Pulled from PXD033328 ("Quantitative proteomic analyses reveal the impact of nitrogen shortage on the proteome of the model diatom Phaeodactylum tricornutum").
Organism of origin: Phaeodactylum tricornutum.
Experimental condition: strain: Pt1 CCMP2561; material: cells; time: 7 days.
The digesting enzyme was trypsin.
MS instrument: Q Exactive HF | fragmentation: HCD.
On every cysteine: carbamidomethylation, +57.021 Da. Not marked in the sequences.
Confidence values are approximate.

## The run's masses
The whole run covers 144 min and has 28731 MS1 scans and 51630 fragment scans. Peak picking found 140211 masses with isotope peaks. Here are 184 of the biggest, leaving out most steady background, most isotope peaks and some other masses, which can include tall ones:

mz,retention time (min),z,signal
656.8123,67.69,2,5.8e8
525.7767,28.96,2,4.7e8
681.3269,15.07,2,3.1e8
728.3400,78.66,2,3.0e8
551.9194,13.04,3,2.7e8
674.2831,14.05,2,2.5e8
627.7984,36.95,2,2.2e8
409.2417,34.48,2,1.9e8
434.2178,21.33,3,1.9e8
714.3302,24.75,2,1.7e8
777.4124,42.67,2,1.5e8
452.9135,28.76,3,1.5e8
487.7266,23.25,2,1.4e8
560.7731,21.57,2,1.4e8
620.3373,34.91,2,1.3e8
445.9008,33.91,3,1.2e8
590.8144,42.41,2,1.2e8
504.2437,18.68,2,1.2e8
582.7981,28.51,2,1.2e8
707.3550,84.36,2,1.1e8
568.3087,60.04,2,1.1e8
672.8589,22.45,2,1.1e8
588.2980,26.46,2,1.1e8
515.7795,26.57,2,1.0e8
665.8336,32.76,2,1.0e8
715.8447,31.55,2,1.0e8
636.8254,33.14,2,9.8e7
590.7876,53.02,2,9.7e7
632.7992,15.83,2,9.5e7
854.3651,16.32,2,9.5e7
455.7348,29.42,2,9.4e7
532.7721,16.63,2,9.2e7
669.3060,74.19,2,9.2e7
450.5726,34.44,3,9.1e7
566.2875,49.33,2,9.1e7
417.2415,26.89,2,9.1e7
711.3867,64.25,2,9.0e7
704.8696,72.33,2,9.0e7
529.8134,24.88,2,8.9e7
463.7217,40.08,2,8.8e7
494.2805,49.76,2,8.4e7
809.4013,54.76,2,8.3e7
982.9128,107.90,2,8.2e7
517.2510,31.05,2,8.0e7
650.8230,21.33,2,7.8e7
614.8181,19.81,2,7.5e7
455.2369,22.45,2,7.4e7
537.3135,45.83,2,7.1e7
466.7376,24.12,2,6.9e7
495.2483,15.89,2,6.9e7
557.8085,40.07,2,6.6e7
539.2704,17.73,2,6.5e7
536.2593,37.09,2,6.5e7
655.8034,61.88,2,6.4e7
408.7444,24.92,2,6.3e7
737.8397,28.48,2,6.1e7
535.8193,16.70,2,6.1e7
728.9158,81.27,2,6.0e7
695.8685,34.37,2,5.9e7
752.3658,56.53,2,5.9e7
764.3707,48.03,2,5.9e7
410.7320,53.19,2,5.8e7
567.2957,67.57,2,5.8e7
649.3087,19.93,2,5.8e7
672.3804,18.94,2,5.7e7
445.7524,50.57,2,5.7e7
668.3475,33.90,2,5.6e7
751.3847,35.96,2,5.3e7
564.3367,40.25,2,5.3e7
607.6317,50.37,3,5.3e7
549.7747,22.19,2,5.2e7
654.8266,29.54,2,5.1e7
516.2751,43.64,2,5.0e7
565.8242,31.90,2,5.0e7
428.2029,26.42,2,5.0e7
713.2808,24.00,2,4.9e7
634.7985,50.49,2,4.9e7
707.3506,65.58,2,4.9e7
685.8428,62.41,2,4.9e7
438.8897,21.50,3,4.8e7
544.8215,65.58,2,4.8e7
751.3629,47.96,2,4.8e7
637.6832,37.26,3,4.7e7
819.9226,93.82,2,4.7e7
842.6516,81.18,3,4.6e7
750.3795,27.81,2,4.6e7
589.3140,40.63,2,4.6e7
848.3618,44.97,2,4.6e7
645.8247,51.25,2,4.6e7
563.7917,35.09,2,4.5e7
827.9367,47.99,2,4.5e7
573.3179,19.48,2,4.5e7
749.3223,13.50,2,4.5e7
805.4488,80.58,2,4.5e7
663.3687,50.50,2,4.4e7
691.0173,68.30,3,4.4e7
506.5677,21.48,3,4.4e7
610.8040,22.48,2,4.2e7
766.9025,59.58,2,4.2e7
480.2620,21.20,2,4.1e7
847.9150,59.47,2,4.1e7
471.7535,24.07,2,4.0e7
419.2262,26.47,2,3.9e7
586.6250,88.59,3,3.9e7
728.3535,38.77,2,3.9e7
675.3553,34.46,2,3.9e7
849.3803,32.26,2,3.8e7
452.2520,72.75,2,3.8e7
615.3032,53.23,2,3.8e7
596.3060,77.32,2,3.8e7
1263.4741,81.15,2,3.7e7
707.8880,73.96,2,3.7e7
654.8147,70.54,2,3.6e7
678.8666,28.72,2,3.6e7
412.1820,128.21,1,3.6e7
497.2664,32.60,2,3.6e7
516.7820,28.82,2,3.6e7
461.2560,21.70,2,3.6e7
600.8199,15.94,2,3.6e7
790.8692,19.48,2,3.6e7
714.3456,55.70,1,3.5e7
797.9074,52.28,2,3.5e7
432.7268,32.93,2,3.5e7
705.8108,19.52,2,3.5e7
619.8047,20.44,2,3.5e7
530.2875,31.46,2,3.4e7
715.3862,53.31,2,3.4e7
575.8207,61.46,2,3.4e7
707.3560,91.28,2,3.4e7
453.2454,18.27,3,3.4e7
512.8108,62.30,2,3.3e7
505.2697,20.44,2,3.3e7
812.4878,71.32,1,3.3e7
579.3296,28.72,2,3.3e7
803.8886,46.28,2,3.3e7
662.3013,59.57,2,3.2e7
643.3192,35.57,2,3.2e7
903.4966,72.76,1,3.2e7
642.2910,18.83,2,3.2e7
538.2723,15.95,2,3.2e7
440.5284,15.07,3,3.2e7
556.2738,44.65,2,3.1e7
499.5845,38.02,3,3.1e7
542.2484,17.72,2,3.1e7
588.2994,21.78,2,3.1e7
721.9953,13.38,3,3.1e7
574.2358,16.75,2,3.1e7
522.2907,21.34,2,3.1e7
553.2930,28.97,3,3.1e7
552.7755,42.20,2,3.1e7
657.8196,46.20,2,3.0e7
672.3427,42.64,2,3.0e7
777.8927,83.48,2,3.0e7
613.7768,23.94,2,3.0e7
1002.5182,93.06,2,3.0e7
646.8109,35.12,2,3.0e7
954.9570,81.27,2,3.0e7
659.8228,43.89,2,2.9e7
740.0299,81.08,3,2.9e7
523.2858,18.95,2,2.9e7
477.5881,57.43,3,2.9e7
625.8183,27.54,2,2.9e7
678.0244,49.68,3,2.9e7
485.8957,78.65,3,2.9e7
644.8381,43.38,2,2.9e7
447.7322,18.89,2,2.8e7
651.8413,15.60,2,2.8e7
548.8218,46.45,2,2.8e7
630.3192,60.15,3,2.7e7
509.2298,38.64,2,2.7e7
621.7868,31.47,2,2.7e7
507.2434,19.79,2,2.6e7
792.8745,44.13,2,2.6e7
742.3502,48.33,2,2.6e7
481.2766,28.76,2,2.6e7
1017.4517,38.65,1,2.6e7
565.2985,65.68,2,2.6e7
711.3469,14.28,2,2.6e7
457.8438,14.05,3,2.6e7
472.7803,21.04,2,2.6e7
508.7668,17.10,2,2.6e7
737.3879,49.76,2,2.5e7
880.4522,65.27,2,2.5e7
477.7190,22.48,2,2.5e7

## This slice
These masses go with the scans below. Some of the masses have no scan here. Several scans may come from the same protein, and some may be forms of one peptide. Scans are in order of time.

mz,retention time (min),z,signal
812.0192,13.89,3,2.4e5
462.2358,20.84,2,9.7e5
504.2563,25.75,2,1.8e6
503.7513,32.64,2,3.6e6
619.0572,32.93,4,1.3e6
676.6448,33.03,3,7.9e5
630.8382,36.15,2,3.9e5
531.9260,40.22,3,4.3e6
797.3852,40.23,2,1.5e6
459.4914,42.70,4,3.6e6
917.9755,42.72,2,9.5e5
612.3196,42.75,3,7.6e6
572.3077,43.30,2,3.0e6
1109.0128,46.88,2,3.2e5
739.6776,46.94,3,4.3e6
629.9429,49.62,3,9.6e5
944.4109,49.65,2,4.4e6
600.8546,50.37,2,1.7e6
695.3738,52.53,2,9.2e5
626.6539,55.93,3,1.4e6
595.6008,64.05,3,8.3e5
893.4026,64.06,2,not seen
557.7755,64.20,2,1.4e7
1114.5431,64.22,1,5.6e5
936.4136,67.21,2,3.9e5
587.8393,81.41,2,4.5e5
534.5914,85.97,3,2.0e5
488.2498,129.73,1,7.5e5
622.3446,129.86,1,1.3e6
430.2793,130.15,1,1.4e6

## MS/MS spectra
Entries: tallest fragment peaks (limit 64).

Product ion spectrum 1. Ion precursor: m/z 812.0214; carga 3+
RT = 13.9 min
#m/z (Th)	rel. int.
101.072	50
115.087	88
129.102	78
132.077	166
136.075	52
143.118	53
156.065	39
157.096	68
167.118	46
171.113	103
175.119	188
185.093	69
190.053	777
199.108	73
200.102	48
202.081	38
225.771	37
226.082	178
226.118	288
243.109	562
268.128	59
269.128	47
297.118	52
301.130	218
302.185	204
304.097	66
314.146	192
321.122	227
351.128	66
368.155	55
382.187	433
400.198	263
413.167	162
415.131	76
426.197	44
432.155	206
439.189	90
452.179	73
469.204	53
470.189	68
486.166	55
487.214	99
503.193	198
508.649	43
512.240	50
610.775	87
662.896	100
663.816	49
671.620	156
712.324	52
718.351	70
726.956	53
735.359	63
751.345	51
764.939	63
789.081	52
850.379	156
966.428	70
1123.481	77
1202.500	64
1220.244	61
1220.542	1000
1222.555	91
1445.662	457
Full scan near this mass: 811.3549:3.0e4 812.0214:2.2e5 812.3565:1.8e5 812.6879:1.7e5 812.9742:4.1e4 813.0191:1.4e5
Matches: {"(+42.01)-M(+15.99)NQAPTSSNPQPSADDEESSKR": "very likely, 90%"}
Assignments:
101.072	imm Q
175.119	y(1)
190.053	b(1)
304.097	b(2)
314.146	internal NQA
368.155	b(3)-CH4SO
415.131	b(3)-NH3
432.155	b(3)
486.166	b(4)-NH3
487.214	internal PTSSN
503.193	b(4)
610.775	y(11)++
735.359	y(6)
966.428	y(18)++
1123.481	y(10)
1220.542	y(11)
1445.662	y(13)

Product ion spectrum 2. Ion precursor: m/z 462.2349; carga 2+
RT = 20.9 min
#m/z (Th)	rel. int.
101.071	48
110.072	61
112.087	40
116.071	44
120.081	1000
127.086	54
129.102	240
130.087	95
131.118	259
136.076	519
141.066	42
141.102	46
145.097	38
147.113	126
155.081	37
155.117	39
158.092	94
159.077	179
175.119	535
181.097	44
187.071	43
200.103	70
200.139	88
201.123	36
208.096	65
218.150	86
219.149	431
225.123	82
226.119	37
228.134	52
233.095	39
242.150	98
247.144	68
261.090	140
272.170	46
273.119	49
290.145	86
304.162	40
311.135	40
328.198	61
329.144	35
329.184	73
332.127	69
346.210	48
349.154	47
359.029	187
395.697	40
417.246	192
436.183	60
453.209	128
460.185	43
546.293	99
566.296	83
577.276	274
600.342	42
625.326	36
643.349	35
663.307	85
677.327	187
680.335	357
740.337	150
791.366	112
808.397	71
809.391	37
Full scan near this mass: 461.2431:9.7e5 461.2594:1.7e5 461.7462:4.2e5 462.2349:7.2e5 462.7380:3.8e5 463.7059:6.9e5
Matches: {"FVMEAQAK": "near certain, 99%"}
Assignments:
101.071	imm Q
120.081	imm F
129.102	y(1)-H2O
130.087	y(1)-NH3
147.113	y(1)
200.139	y(2)-H2O
201.123	y(2)-NH3
218.150	y(2)
219.149	a(2)
247.144	b(2)
311.135	internal EAQ-H2O
328.198	y(3)-H2O
329.144	internal EAQ
329.184	y(3)-NH3
332.127	internal MEA
346.210	y(3)
417.246	y(4)
460.185	internal MEAQ
546.293	y(5)
677.327	y(6)

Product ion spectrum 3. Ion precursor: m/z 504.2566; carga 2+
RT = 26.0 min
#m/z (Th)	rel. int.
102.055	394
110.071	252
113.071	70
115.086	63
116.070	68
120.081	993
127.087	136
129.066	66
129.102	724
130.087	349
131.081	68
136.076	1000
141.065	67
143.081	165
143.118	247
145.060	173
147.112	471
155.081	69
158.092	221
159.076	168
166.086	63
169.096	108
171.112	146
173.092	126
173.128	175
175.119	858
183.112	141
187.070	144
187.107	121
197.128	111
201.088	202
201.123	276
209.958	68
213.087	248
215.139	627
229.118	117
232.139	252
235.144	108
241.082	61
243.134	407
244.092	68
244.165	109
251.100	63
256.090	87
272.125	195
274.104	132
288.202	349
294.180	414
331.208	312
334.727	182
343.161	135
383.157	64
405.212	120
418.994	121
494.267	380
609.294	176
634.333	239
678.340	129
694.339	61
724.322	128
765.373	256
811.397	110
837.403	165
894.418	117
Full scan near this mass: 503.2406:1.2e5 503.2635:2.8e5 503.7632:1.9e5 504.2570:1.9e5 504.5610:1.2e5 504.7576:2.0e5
Matches: {"LEAAEAEFK": "near certain, 99%"}
Assignments:
102.055	imm E
120.081	imm F
129.102	y(1)-H2O
130.087	y(1)-NH3
147.112	y(1)
215.139	a(2)
243.134	b(2)
272.125	internal EAA
294.180	y(2)
343.161	internal AAEA
405.212	y(3)-H2O
694.339	y(6)
765.373	y(7)
894.418	y(8)

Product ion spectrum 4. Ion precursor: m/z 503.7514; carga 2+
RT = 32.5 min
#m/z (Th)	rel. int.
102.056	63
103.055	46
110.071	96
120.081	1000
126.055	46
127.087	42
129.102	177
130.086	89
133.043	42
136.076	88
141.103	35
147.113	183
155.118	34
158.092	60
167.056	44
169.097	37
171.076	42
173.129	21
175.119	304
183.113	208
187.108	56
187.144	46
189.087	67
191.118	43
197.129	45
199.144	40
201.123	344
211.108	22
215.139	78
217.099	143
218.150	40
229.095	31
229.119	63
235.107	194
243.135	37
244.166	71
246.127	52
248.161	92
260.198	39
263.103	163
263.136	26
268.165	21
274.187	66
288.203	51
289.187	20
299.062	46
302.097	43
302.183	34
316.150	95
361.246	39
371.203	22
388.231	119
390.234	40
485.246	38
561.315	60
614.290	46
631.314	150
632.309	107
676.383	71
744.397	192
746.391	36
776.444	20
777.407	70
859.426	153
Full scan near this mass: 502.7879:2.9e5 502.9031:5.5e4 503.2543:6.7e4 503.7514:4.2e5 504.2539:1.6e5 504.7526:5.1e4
Matches: {"FDLENNVR": "near certain, 99%"}
Assignments:
102.056	imm E
120.081	imm F
158.092	y(1)-NH3
175.119	y(1)
201.123	internal DL-CO
215.139	internal LE-CO
229.119	internal DL
235.107	a(2)
243.135	internal LE
263.103	b(2)
274.187	y(2)
371.203	y(3)-NH3
388.231	y(3)
485.246	y(4)-NH3
614.290	y(5)-NH3
631.314	y(5)
744.397	y(6)
859.426	y(7)

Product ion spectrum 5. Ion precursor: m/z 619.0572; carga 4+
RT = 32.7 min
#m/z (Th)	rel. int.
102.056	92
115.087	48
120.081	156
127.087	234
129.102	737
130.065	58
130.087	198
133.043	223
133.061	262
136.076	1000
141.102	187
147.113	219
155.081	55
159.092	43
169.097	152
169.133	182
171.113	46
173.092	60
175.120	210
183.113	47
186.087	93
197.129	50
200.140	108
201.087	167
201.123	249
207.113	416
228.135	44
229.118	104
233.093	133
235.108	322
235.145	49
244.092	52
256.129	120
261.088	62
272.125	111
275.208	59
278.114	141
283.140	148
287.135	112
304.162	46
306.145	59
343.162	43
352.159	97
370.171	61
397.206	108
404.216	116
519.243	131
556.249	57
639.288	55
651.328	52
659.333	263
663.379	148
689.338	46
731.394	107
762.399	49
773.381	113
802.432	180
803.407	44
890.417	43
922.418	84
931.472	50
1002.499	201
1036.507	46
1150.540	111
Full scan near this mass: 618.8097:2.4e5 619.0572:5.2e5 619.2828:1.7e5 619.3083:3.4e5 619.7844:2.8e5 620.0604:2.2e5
Matches: {"ENLKPVCSPANLDLCDDEKKK": "very likely, 90%"}
Assignments:
102.056	a(1)
129.102	y(1)-H2O
130.087	y(1)-NH3
133.043	imm C(cam)
147.113	y(1)
244.092	b(2)
275.208	y(2)
663.379	b(6)-H2O
689.338	y(11)++
762.399	y(6)
773.381	y(13)++
1150.540	y(9)

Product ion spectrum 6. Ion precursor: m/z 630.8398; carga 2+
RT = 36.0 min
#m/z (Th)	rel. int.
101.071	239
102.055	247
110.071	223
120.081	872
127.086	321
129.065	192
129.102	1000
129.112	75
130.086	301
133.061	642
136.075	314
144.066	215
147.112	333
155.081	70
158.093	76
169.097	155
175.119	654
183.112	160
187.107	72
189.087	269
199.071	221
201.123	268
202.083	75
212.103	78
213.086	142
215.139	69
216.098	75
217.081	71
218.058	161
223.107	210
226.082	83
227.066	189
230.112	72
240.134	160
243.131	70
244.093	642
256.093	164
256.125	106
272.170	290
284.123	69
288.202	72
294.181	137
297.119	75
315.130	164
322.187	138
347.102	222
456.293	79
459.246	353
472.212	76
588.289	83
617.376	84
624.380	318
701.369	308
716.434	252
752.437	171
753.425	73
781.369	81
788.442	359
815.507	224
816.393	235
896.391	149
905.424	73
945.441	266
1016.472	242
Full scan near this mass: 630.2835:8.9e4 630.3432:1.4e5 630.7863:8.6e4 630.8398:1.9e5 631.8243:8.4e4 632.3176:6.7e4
Matches: {"GCEVVVTGK(+43.01)LR": "long shot, 35%", "other": "likely, 65%"}
Assignments:
102.055	imm E
129.112	imm R
158.093	y(1)-NH3
175.119	y(1)
218.058	b(2)
288.202	y(2)
347.102	b(3)
617.376	y(5)
716.434	y(6)
815.507	y(7)

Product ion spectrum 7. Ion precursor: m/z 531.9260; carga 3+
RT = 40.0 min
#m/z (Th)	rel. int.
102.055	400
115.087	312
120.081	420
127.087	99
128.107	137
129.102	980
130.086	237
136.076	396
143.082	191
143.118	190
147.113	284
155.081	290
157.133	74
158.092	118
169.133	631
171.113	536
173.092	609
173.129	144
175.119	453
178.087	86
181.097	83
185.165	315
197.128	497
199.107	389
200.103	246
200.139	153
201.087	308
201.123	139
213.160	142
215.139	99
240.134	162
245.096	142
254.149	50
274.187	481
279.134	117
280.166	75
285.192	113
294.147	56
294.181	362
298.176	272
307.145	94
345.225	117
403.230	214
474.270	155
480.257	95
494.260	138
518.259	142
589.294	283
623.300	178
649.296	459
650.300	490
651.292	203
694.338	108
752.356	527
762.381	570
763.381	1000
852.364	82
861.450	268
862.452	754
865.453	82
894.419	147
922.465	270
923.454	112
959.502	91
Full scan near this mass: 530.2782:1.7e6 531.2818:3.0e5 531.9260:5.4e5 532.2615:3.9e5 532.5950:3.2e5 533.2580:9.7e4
Against scan 3, this peptide measures about 586.26 Da heavier. Shared peaks include scan 3's y(1), y(2), y(6) and y(8).
Matches: {"AEEEKLEAAEAEFK": "near certain, 99%"}
Assignments:
102.055	imm E
120.081	imm F
129.102	y(1)-H2O
130.086	y(1)-NH3
147.113	y(1)
173.092	a(2)
201.087	b(2)
294.181	y(2)
494.260	y(4)
623.300	y(5)
694.338	y(6)
894.419	y(8)

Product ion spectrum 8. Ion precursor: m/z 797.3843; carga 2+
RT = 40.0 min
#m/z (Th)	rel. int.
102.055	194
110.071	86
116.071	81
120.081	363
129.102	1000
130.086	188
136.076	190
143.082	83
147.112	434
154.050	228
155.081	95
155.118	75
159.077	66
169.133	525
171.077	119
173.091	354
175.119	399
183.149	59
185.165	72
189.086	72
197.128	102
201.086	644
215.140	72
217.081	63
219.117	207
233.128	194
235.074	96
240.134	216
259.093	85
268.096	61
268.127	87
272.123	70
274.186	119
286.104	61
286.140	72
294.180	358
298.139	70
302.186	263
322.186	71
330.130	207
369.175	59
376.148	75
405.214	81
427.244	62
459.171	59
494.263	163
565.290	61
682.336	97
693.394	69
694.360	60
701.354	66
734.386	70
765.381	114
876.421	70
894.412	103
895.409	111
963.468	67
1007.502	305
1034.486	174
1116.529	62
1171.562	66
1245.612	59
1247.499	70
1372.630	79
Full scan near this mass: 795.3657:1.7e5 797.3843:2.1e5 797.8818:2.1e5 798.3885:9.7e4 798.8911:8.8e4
The same neutral mass as scan 7, in a different charge state and at about the same time. The peaks in common include that scan's b(2), y(1), y(2), y(4) and y(8).
Matches: {"AEEEKLEAAEAEFK": "near certain, 99%"}
Assignments:
102.055	imm E
120.081	imm F
129.102	y(1)-H2O
130.086	y(1)-NH3
147.112	y(1)
173.091	a(2)
201.086	b(2)
272.123	internal EAA
294.180	y(2)
330.130	b(3)
405.214	y(3)-H2O
459.171	b(4)
494.263	y(4)
682.336	b(6)-H2O
765.381	y(7)
876.421	y(8)-H2O
894.412	y(8)
895.409	y(8) M+1
1007.502	y(9)
1171.562	b(11)

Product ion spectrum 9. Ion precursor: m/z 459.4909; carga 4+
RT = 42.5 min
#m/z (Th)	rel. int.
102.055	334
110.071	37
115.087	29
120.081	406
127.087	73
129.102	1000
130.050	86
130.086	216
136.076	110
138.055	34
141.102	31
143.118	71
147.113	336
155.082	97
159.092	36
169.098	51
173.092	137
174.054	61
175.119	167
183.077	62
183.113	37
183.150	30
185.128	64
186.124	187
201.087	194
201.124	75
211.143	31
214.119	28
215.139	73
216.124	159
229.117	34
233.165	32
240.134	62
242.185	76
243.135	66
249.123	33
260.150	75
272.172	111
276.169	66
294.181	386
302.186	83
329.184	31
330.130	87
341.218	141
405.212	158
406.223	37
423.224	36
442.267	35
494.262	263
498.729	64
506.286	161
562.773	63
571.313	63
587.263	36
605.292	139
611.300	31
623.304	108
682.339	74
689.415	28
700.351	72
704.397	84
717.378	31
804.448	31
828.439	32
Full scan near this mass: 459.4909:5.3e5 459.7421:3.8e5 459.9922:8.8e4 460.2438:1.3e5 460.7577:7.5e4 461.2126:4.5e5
Compared with scan 7, this peptide measures about 241.18 Da heavier. Recurring here: that scan's y(1), y(2), y(4) and y(5). Shifted by that mass: scan 7's b(2) to 442.267 (b(4) here).
Matches: {"IKAEEEKLEAAEAEFK": "near certain, 99%"}
Assignments:
102.055	imm E
120.081	imm F
129.102	y(1)-H2O
130.086	y(1)-NH3
147.113	y(1)
242.185	b(2)
276.169	y(2)-H2O
294.181	y(2)
329.184	internal KAE
330.130	internal AEE
405.212	y(3)-H2O
423.224	y(3)
442.267	b(4)
494.262	y(4)
571.313	b(5)
605.292	y(5)-H2O
623.304	y(5)
682.339	b(6)-H2O
700.351	b(6)
828.439	b(7)

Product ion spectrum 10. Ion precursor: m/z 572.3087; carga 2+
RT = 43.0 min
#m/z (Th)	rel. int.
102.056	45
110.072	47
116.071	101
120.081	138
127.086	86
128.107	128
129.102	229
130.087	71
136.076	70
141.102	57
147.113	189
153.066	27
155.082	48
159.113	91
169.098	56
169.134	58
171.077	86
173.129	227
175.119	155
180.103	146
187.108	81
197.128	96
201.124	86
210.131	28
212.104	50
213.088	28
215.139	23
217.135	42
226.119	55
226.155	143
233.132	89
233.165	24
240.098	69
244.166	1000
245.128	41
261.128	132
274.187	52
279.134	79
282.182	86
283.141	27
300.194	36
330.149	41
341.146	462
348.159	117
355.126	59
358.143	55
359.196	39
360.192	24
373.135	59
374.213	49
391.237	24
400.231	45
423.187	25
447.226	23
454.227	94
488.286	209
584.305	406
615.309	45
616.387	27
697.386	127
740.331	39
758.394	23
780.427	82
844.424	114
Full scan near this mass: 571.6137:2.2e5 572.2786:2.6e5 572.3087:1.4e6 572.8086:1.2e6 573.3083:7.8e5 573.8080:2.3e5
Matches: {"VSIM(+15.99)LPQDPK": "near certain, 99%"}
Assignments:
129.102	y(1)-H2O
130.087	y(1)-NH3
147.113	y(1)
159.113	a(2)
169.098	b(2)-H2O
187.108	b(2)
226.155	y(2)-H2O
244.166	y(2)
282.182	b(3)-H2O
300.194	b(3)
330.149	internal SIM(+15.99)-H2O
341.146	internal PQD
348.159	internal SIM(+15.99)
359.196	y(3)
374.213	internal IM(+15.99)L
447.226	b(4)
454.227	internal LPQD
584.305	y(5)
697.386	y(6)
780.427	y(7)-CH4SO
844.424	y(7)

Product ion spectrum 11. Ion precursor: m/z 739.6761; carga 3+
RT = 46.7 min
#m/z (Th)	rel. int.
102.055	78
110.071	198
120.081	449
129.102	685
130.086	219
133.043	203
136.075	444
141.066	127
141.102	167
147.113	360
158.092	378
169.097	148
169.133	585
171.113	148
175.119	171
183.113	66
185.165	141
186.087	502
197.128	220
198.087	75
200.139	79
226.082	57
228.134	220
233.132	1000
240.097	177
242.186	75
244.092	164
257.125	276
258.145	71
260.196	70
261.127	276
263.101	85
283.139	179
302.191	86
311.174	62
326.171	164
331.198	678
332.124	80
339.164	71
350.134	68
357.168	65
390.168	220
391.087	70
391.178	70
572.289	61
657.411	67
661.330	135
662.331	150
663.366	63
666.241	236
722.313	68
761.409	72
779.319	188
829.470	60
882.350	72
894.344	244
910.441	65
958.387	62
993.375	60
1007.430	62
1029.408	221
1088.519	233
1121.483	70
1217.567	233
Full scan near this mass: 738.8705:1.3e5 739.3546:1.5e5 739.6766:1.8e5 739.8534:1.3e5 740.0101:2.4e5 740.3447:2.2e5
Against scan 5, this peptide measures about 256.19 Da lighter. Shared peaks include scan 5's b(2) and y(1). Moved by the same mass: that scan's y(9) to 894.344 (y(7) here).
Matches: {"ENLKPVCSPANLDLCDDEK": "very likely, 90%"}
Assignments:
102.055	a(1)
129.102	y(1)-H2O
130.086	y(1)-NH3
133.043	imm C(cam)
147.113	y(1)
226.082	b(2)-H2O
244.092	b(2)
258.145	y(2)-H2O
339.164	b(3)-H2O
390.168	y(6)++
391.178	y(3)
662.331	b(12)++
666.241	y(5)
779.319	y(6)
894.344	y(7)
910.441	b(8)-H2O
1007.430	y(8)
1121.483	y(9)

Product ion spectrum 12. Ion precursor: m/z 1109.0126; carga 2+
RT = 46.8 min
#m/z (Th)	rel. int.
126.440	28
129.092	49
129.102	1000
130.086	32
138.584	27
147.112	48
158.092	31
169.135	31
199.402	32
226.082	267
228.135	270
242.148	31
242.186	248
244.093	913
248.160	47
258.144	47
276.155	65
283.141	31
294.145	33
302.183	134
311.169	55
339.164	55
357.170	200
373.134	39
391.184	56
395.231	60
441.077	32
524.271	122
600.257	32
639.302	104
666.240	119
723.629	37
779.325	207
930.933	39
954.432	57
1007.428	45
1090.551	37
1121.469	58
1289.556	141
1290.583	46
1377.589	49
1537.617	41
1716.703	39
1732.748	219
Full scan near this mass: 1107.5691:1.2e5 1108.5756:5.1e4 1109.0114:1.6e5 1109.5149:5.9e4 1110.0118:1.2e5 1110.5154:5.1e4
Same neutral mass as scan 11, at another charge and at about the same time. Recurring here: that scan's b(2), y(1), y(3), y(5), y(6), y(8) and y(9).
Matches: {"ENLKPVCSPANLDLCDDEK": "near certain, 99%"}
Assignments:
129.102	y(1)-H2O
130.086	y(1)-NH3
147.112	y(1)
226.082	b(2)-H2O
228.135	internal NL
242.186	internal LK
244.093	b(2)
258.144	y(2)-H2O
276.155	y(2)
283.141	internal PAN
339.164	b(3)-H2O
357.170	b(3)
391.184	y(3)
666.240	y(5)
779.325	y(6)
930.933	y(16)++
1007.428	y(8)
1121.469	y(9)
1289.556	y(11)
1732.748	y(15)

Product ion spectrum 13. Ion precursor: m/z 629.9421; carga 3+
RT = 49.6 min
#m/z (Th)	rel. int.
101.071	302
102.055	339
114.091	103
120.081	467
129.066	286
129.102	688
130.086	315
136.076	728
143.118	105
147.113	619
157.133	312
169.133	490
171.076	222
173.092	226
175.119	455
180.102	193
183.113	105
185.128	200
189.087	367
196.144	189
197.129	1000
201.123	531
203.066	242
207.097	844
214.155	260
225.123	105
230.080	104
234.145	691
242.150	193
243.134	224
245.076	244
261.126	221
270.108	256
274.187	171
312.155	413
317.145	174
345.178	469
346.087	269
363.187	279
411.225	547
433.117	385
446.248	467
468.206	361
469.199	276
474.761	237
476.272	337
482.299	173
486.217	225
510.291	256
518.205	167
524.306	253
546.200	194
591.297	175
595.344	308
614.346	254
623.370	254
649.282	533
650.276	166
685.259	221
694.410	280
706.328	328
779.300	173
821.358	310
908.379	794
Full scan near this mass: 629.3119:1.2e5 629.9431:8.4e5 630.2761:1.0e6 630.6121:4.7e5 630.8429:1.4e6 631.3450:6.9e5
Matches: {"QIEDYM(+15.99)ALSDDDLESK": "near certain, 99%"}
Assignments:
101.071	a(1)
102.055	imm E
129.102	y(1)-H2O
130.086	y(1)-NH3
136.076	imm Y
147.113	y(1)
173.092	y(3)-H2O++
214.155	a(2)
225.123	b(2)-NH3
234.145	y(2)
242.150	b(2)
345.178	y(3)-H2O
346.087	internal DDD
363.187	y(3)
433.117	internal SDDD
468.206	b(4)-H2O
469.199	b(4)-NH3
476.272	y(4)
486.217	b(4)
591.297	y(5)
649.282	b(5)
706.328	y(6)
779.300	b(6)-NH3
821.358	y(7)
908.379	y(8)

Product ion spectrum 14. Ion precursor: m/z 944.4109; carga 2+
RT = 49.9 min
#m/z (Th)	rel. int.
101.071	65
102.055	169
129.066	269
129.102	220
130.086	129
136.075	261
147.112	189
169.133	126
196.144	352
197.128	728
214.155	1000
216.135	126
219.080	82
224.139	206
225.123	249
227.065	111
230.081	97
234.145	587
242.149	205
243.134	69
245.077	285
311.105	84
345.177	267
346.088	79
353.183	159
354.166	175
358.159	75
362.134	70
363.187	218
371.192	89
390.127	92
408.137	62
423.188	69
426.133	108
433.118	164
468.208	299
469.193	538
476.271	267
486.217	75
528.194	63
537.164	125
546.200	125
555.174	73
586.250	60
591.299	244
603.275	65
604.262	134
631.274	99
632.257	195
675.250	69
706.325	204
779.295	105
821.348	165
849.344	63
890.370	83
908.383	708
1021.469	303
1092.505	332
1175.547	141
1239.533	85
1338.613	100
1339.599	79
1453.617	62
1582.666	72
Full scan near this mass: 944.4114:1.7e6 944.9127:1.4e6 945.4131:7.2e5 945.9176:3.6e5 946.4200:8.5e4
Same neutral mass as scan 13, at another charge and at about the same time. Recurring here: that scan's y(1), y(2), y(3), y(4), y(5), y(6), y(7) and y(8).
Matches: {"QIEDYM(+15.99)ALSDDDLESK": "near certain, 99%"}
Assignments:
101.071	a(1)
102.055	imm E
129.102	y(1)-H2O
130.086	y(1)-NH3
136.075	imm Y
147.112	y(1)
214.155	a(2)
216.135	y(2)-H2O
219.080	internal M(+15.99)A
224.139	b(2)-H2O
225.123	b(2)-NH3
227.065	internal ED-H2O
234.145	y(2)
242.149	b(2)
243.134	internal IE
245.077	internal ED
311.105	internal YM(+15.99)
345.177	y(3)-H2O
346.088	internal DDD
353.183	b(3)-H2O
354.166	b(3)-NH3
358.159	internal IED
363.187	y(3)
371.192	b(3)
390.127	internal EDY-H2O
408.137	internal EDY
426.133	internal DYM(+15.99)
433.118	internal SDDD
468.208	b(4)-H2O
469.193	b(4)-NH3
476.271	y(4)
486.217	b(4)
555.174	internal EDYM(+15.99)
591.299	y(5)
631.274	b(5)-H2O
632.257	b(5)-NH3
706.325	y(6)
779.295	b(6)-NH3
821.348	y(7)
849.344	b(7)-H2O
890.370	y(8)-H2O
908.383	y(8)
1021.469	y(9)
1092.505	y(10)
1175.547	y(11)-CH4SO
1239.533	y(11)
1338.613	y(12)-CH4SO
1582.666	y(14)-CH4SO

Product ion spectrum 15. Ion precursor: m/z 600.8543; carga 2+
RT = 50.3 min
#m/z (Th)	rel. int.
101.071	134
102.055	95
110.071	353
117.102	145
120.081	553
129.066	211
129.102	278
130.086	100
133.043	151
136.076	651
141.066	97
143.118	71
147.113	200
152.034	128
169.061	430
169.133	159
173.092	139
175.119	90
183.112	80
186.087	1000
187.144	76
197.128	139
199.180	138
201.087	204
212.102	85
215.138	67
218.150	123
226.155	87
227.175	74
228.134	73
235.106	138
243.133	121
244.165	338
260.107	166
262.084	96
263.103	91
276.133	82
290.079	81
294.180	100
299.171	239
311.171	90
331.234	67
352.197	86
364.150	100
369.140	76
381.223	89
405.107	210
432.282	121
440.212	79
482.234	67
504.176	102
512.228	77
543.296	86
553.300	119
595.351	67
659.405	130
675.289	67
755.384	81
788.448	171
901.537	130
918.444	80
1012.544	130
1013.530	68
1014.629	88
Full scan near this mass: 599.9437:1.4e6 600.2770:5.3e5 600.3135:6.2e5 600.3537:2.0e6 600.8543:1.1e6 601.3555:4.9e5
Matches: {"GQLLEVQTIAK as its M+1 isotope": "near certain, 99%"}
Assignments:
101.071	imm Q
102.055	imm E
129.102	y(1)-H2O
130.086	y(1)-NH3
147.113	y(1)
169.061	b(2)-NH3
186.087	b(2)
218.150	y(2)
299.171	b(3)
331.234	y(3)
432.282	y(4)
659.405	y(6)
788.448	y(7)
901.537	y(8)

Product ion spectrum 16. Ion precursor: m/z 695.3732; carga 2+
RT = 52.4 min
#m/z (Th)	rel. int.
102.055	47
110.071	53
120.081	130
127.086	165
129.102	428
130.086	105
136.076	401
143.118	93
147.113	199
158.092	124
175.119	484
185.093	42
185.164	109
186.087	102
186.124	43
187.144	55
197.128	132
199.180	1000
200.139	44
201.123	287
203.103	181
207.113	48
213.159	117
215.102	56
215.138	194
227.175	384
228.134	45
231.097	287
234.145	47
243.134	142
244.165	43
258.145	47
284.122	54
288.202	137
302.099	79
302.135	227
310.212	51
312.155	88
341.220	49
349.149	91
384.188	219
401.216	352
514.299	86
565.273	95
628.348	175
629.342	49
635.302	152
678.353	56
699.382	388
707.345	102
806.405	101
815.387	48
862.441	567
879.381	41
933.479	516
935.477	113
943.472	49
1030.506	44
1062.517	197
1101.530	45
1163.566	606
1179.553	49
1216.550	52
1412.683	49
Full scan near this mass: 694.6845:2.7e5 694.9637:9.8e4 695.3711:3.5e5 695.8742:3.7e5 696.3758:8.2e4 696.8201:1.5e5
Matches: {"LLTEAYANLPER": "near certain, 99%"}
Assignments:
102.055	imm E
136.076	imm Y
158.092	y(1)-NH3
175.119	y(1)
186.087	internal AN
187.144	internal LT-CO
197.128	internal LT-H2O
199.180	a(2)
200.139	internal NL-CO
203.103	internal TE-CO
215.138	internal LT
227.175	b(2)
228.134	internal NL
231.097	internal TE
284.122	internal TEA-H2O
302.135	internal TEA
310.212	b(3)-H2O
349.149	internal YAN
384.188	y(3)-NH3
401.216	y(3)
514.299	y(4)
628.348	y(5)
699.382	y(6)
862.441	y(7)
933.479	y(8)
1062.517	y(9)
1163.566	y(10)
Probably mixed in: LINAGNSPVDASHQIFQDR (3+), giving b(3) 341.220, y(4) 565.273, y(5) 678.353, y(7) 943.472, y(8) 1030.506, y(12) 1412.683

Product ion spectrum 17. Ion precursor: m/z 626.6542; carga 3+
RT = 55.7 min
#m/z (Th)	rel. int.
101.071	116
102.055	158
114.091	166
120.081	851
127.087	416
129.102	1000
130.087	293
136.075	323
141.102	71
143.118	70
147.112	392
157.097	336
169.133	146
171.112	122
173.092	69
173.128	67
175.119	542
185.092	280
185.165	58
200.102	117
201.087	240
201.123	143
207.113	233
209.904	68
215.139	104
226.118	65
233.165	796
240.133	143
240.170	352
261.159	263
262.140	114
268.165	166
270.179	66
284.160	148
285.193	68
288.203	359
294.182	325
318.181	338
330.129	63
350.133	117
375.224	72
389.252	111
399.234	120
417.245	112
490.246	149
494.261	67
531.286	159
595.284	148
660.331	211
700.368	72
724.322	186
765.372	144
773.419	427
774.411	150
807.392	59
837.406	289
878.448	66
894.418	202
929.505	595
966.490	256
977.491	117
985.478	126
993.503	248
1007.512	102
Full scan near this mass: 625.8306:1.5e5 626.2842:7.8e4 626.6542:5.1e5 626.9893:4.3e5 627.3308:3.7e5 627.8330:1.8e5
Compared with scan 9, the neutral mass is about 43.01 Da heavier. Recurring here: scan 9's y(1), y(2) and y(4). Shifted by that mass: scan 9's b(2) to 285.193.
Matches: {"IK(+43.01)AEEEKLEAAEAEFK": "likely, 65%", "(+43.01)-IKAEEEKLEAAEAEFK": "long shot, 20%"}
These differ only in where the modification sits.
Assignments (best match):
102.055	imm E
120.081	imm F
129.102	y(1)-H2O
130.087	y(1)-NH3
147.112	y(1)
268.165	b(2)-NH3
285.193	b(2)
294.182	y(2)
494.261	y(4)
765.372	y(7)
894.418	y(8)
1007.512	y(9)

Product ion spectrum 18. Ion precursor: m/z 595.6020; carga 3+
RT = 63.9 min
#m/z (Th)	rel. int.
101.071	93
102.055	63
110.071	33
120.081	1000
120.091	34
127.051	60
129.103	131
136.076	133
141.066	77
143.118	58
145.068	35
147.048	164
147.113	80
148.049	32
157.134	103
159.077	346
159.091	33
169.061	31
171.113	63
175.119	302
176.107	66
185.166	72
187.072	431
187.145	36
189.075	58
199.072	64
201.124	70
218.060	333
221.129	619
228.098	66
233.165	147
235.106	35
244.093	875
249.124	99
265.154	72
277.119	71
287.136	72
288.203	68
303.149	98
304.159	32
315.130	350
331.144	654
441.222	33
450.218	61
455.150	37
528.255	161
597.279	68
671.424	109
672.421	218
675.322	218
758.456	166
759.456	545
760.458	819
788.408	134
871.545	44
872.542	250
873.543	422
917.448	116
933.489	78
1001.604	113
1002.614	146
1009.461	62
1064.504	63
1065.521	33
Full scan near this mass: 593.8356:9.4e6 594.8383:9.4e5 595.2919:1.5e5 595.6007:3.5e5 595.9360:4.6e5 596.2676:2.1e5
Matches: {"TFEGGNDFEIFSHER": "near certain, 99%"}
Assignments:
102.055	imm E
110.071	imm H
120.081	imm F
175.119	y(1)
221.129	a(2)
244.093	internal EGG
249.124	b(2)
287.136	y(2)-NH3
304.159	y(2)
441.222	y(3)
450.218	y(7)-H2O++
528.255	y(4)
675.322	y(5)
788.408	y(6)
917.448	y(7)

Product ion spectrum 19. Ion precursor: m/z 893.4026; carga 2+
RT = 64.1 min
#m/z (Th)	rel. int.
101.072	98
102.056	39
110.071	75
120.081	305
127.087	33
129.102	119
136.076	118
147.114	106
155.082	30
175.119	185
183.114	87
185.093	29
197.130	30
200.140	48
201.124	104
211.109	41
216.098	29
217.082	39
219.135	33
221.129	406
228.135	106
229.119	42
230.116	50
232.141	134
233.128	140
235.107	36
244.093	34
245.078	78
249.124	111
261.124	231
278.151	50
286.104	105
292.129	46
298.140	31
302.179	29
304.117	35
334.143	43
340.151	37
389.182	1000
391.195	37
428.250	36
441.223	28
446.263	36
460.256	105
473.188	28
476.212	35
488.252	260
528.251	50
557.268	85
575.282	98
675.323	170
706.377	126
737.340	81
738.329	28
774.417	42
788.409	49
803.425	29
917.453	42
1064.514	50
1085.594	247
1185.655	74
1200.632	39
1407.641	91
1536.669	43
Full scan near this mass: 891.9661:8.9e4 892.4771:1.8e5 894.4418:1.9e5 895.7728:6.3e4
Matches: {"TFEGGNDFEIFSHER as its M+1 isotope": "near certain, 99%"}
Assignments:
102.056	imm E
110.071	imm H
120.081	imm F
175.119	y(1)
221.129	a(2)
244.093	internal EGG
249.124	b(2)
334.143	internal FEG
441.223	y(3)
528.251	y(4)
675.323	y(5)
788.409	y(6)
917.453	y(7)
1064.514	y(8)
1407.641	y(12)
1536.669	y(13)

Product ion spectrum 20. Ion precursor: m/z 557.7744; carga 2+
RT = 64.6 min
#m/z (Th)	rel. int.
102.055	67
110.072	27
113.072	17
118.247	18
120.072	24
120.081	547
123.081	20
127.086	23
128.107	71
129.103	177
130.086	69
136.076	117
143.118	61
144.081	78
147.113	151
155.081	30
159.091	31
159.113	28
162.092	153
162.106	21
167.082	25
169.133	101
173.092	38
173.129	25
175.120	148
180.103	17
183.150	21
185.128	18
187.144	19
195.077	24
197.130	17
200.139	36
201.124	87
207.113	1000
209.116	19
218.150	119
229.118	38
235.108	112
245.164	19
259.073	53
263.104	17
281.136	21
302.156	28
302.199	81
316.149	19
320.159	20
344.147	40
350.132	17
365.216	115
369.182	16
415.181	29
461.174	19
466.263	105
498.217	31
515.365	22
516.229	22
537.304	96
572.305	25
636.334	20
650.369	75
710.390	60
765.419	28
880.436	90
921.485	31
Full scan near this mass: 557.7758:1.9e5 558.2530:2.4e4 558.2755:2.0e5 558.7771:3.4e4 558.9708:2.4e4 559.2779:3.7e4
Matches: {"SFDDLATFAK": "near certain, 99%"}
Assignments:
120.081	imm F
129.103	y(1)-H2O
130.086	y(1)-NH3
147.113	y(1)
155.081	internal AT-H2O
173.092	internal AT
185.128	internal LA
200.139	y(2)-H2O
201.124	y(2)-NH3
207.113	a(2)
218.150	y(2)
229.118	internal DL
235.108	b(2)
263.104	internal FD
320.159	internal ATF
344.147	internal DDL
350.132	b(3)
365.216	y(3)
415.181	internal DDLA
466.263	y(4)
537.304	y(5)
765.419	y(7)
880.436	y(8)

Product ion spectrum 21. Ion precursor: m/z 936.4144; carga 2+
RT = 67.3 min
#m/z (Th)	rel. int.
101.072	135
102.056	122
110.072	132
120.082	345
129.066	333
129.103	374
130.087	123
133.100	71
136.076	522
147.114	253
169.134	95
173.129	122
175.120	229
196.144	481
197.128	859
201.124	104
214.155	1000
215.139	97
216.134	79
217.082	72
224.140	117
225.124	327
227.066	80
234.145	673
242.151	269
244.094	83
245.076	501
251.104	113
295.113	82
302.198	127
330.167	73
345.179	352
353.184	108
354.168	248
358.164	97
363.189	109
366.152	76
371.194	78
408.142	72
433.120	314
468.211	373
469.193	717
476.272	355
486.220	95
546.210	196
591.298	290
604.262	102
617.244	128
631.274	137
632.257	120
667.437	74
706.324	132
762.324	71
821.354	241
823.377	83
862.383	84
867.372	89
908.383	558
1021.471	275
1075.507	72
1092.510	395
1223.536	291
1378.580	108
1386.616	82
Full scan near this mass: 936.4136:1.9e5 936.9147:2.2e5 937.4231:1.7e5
Against scan 13, the neutral mass is about 15.99 Da lighter. Recurring here: that scan's y(1), y(2), y(3), y(4), y(5), y(6), y(7) and y(8).
Matches: {"QIEDYMALSDDDLESK": "near certain, 99%"}
Assignments:
101.072	a(1)
102.056	imm E
129.103	y(1)-H2O
130.087	y(1)-NH3
136.076	imm Y
147.114	y(1)
173.129	internal LS-CO
201.124	internal LS
214.155	a(2)
216.134	y(2)-H2O
217.082	internal ES
224.140	b(2)-H2O
225.124	b(2)-NH3
227.066	internal ED-H2O
234.145	y(2)
242.151	b(2)
245.076	internal ED
295.113	internal YM
330.167	internal LES
345.179	y(3)-H2O
353.184	b(3)-H2O
354.168	b(3)-NH3
358.164	internal IED
363.189	y(3)
366.152	internal YMA
371.194	b(3)
408.142	internal EDY
433.120	internal SDDD
468.211	b(4)-H2O
469.193	b(4)-NH3
476.272	y(4)
486.220	b(4)
591.298	y(5)
631.274	b(5)-H2O
632.257	b(5)-NH3
706.324	y(6)
762.324	b(6)-H2O
821.354	y(7)
908.383	y(8)
1021.471	y(9)
1092.510	y(10)
1223.536	y(11)
1386.616	y(12)

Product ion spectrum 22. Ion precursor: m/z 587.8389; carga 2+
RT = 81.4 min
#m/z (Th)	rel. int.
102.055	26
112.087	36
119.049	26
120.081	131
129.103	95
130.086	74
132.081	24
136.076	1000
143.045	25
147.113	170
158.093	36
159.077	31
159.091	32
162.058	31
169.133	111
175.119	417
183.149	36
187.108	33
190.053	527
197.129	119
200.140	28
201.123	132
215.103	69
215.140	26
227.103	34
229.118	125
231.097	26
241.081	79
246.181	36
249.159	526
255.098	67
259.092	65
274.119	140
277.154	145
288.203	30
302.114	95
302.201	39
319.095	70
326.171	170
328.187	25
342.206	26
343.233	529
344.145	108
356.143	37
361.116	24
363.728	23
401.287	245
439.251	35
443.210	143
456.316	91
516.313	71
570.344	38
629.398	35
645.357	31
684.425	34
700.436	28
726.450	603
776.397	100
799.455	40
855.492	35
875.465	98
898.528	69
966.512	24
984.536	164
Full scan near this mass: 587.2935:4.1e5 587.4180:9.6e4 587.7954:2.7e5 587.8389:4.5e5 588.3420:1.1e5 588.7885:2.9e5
Matches: {"YLVDIDIPVK": "near certain, 99%"}
Assignments:
129.103	y(1)-H2O
130.086	y(1)-NH3
136.076	imm Y
147.113	y(1)
246.181	y(2)
249.159	a(2)
277.154	b(2)
326.171	internal DIP
328.187	internal LVD
343.233	y(3)
344.145	internal DID
439.251	internal IDIP
443.210	internal VDID
456.316	y(4)
684.425	y(6)
799.455	y(7)
898.528	y(8)

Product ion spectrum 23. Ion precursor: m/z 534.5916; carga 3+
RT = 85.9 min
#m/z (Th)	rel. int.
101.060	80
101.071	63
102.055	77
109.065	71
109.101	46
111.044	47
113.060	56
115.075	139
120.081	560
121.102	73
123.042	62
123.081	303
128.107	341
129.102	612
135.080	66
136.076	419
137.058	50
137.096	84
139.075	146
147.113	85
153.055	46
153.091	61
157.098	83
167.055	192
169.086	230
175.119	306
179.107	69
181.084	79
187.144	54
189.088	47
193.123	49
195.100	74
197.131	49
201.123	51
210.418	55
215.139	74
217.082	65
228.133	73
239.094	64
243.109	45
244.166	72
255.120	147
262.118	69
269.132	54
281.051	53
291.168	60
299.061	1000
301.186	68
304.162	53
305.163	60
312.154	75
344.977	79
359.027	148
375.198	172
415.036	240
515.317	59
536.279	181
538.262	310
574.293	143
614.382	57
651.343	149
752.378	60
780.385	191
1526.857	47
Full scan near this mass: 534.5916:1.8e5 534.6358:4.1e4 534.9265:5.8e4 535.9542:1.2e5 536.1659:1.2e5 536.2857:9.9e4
Matches: {"FNFADGAVELYAER": "near certain, 99%"}
Assignments:
102.055	imm E
120.081	imm F
136.076	imm Y
175.119	y(1)
228.133	internal GAV
262.118	b(2)
304.162	y(2)
375.198	y(3)
538.262	y(4)
651.343	y(5)
780.385	y(6)

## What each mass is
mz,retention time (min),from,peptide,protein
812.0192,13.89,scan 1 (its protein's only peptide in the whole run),(+42.01)-M(+15.99)NQAPTSSNPQPSADDEESSKR,BZIP domain-containing protein (B7G0A6) (rests on one peptide)
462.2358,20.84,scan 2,FVMEAQAK,40S ribosomal protein S3 (A0A8J9X6S6)
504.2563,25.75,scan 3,LEAAEAEFK,Thioredoxin domain-containing protein (A0A8J9T430)
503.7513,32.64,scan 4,FDLENNVR,PMM1
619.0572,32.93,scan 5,ENLKPVCSPANLDLCDDEKKK,Thioredoxin domain-containing protein (A0A8J9T430)
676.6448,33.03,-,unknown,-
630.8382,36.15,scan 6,GCEVVVTGK(+43.01)LR (only a guess),"40S ribosomal protein S3 (A0A8J9X6S6), if the peptide is right"
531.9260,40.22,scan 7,AEEEKLEAAEAEFK,Thioredoxin domain-containing protein (A0A8J9T430)
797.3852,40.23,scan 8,AEEEKLEAAEAEFK,Thioredoxin domain-containing protein (A0A8J9T430)
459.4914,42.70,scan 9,IKAEEEKLEAAEAEFK,Thioredoxin domain-containing protein (A0A8J9T430)
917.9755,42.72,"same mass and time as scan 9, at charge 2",IKAEEEKLEAAEAEFK,Thioredoxin domain-containing protein (A0A8J9T430)
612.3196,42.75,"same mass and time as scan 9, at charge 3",IKAEEEKLEAAEAEFK,Thioredoxin domain-containing protein (A0A8J9T430)
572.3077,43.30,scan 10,VSIM(+15.99)LPQDPK,40S ribosomal protein S3 (A0A8J9X6S6)
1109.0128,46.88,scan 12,ENLKPVCSPANLDLCDDEK,Thioredoxin domain-containing protein (A0A8J9T430)
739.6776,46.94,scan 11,ENLKPVCSPANLDLCDDEK,Thioredoxin domain-containing protein (A0A8J9T430)
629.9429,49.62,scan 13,QIEDYM(+15.99)ALSDDDLESK,Thioredoxin domain-containing protein (A0A8J9T430)
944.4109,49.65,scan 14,QIEDYM(+15.99)ALSDDDLESK,Thioredoxin domain-containing protein (A0A8J9T430)
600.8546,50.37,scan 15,GQLLEVQTIAK as its M+1 isotope,PMM1
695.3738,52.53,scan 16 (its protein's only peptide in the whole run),LLTEAYANLPER,Uncharacterized protein (A0A8J9SWV5) (rests on one peptide)
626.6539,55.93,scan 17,IK(+43.01)AEEEKLEAAEAEFK (site uncertain),Thioredoxin domain-containing protein (A0A8J9T430)
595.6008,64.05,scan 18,TFEGGNDFEIFSHER,PMM1
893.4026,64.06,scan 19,TFEGGNDFEIFSHER as its M+1 isotope,PMM1
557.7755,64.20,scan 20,SFDDLATFAK,Thioredoxin domain-containing protein (A0A8J9T430)
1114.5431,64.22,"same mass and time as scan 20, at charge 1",SFDDLATFAK,Thioredoxin domain-containing protein (A0A8J9T430)
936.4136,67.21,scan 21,QIEDYMALSDDDLESK,Thioredoxin domain-containing protein (A0A8J9T430)
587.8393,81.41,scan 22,YLVDIDIPVK,PMM1
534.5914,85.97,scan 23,FNFADGAVELYAER,40S ribosomal protein S3 (A0A8J9X6S6)
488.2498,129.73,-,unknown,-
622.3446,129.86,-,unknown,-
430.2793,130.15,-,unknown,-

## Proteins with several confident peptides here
- Scans 2, 10 and 23: 3 peptides of 40S ribosomal protein S3 (PTTT1_LOCUS48899, A0A8J9X6S6). These scans cover residues 73-86, 121-128 and 182-191 of its 213 residues. Scan 6 may belong here too.
- Scans 3, 5, 7, 8, 9, 11, 12, 13, 14, 17, 20 and 21: 7 peptides of Thioredoxin domain-containing protein (PTTT1_LOCUS926, A0A8J9T430). These scans cover residues 66-128 of its 175 residues.
- Scans 4, 15, 18, 19 and 22: 4 peptides of Phosphomannomutase (PMM1, B7G492). These scans cover residues 82-92, 109-118, 150-157 and 214-228 of its 249 residues.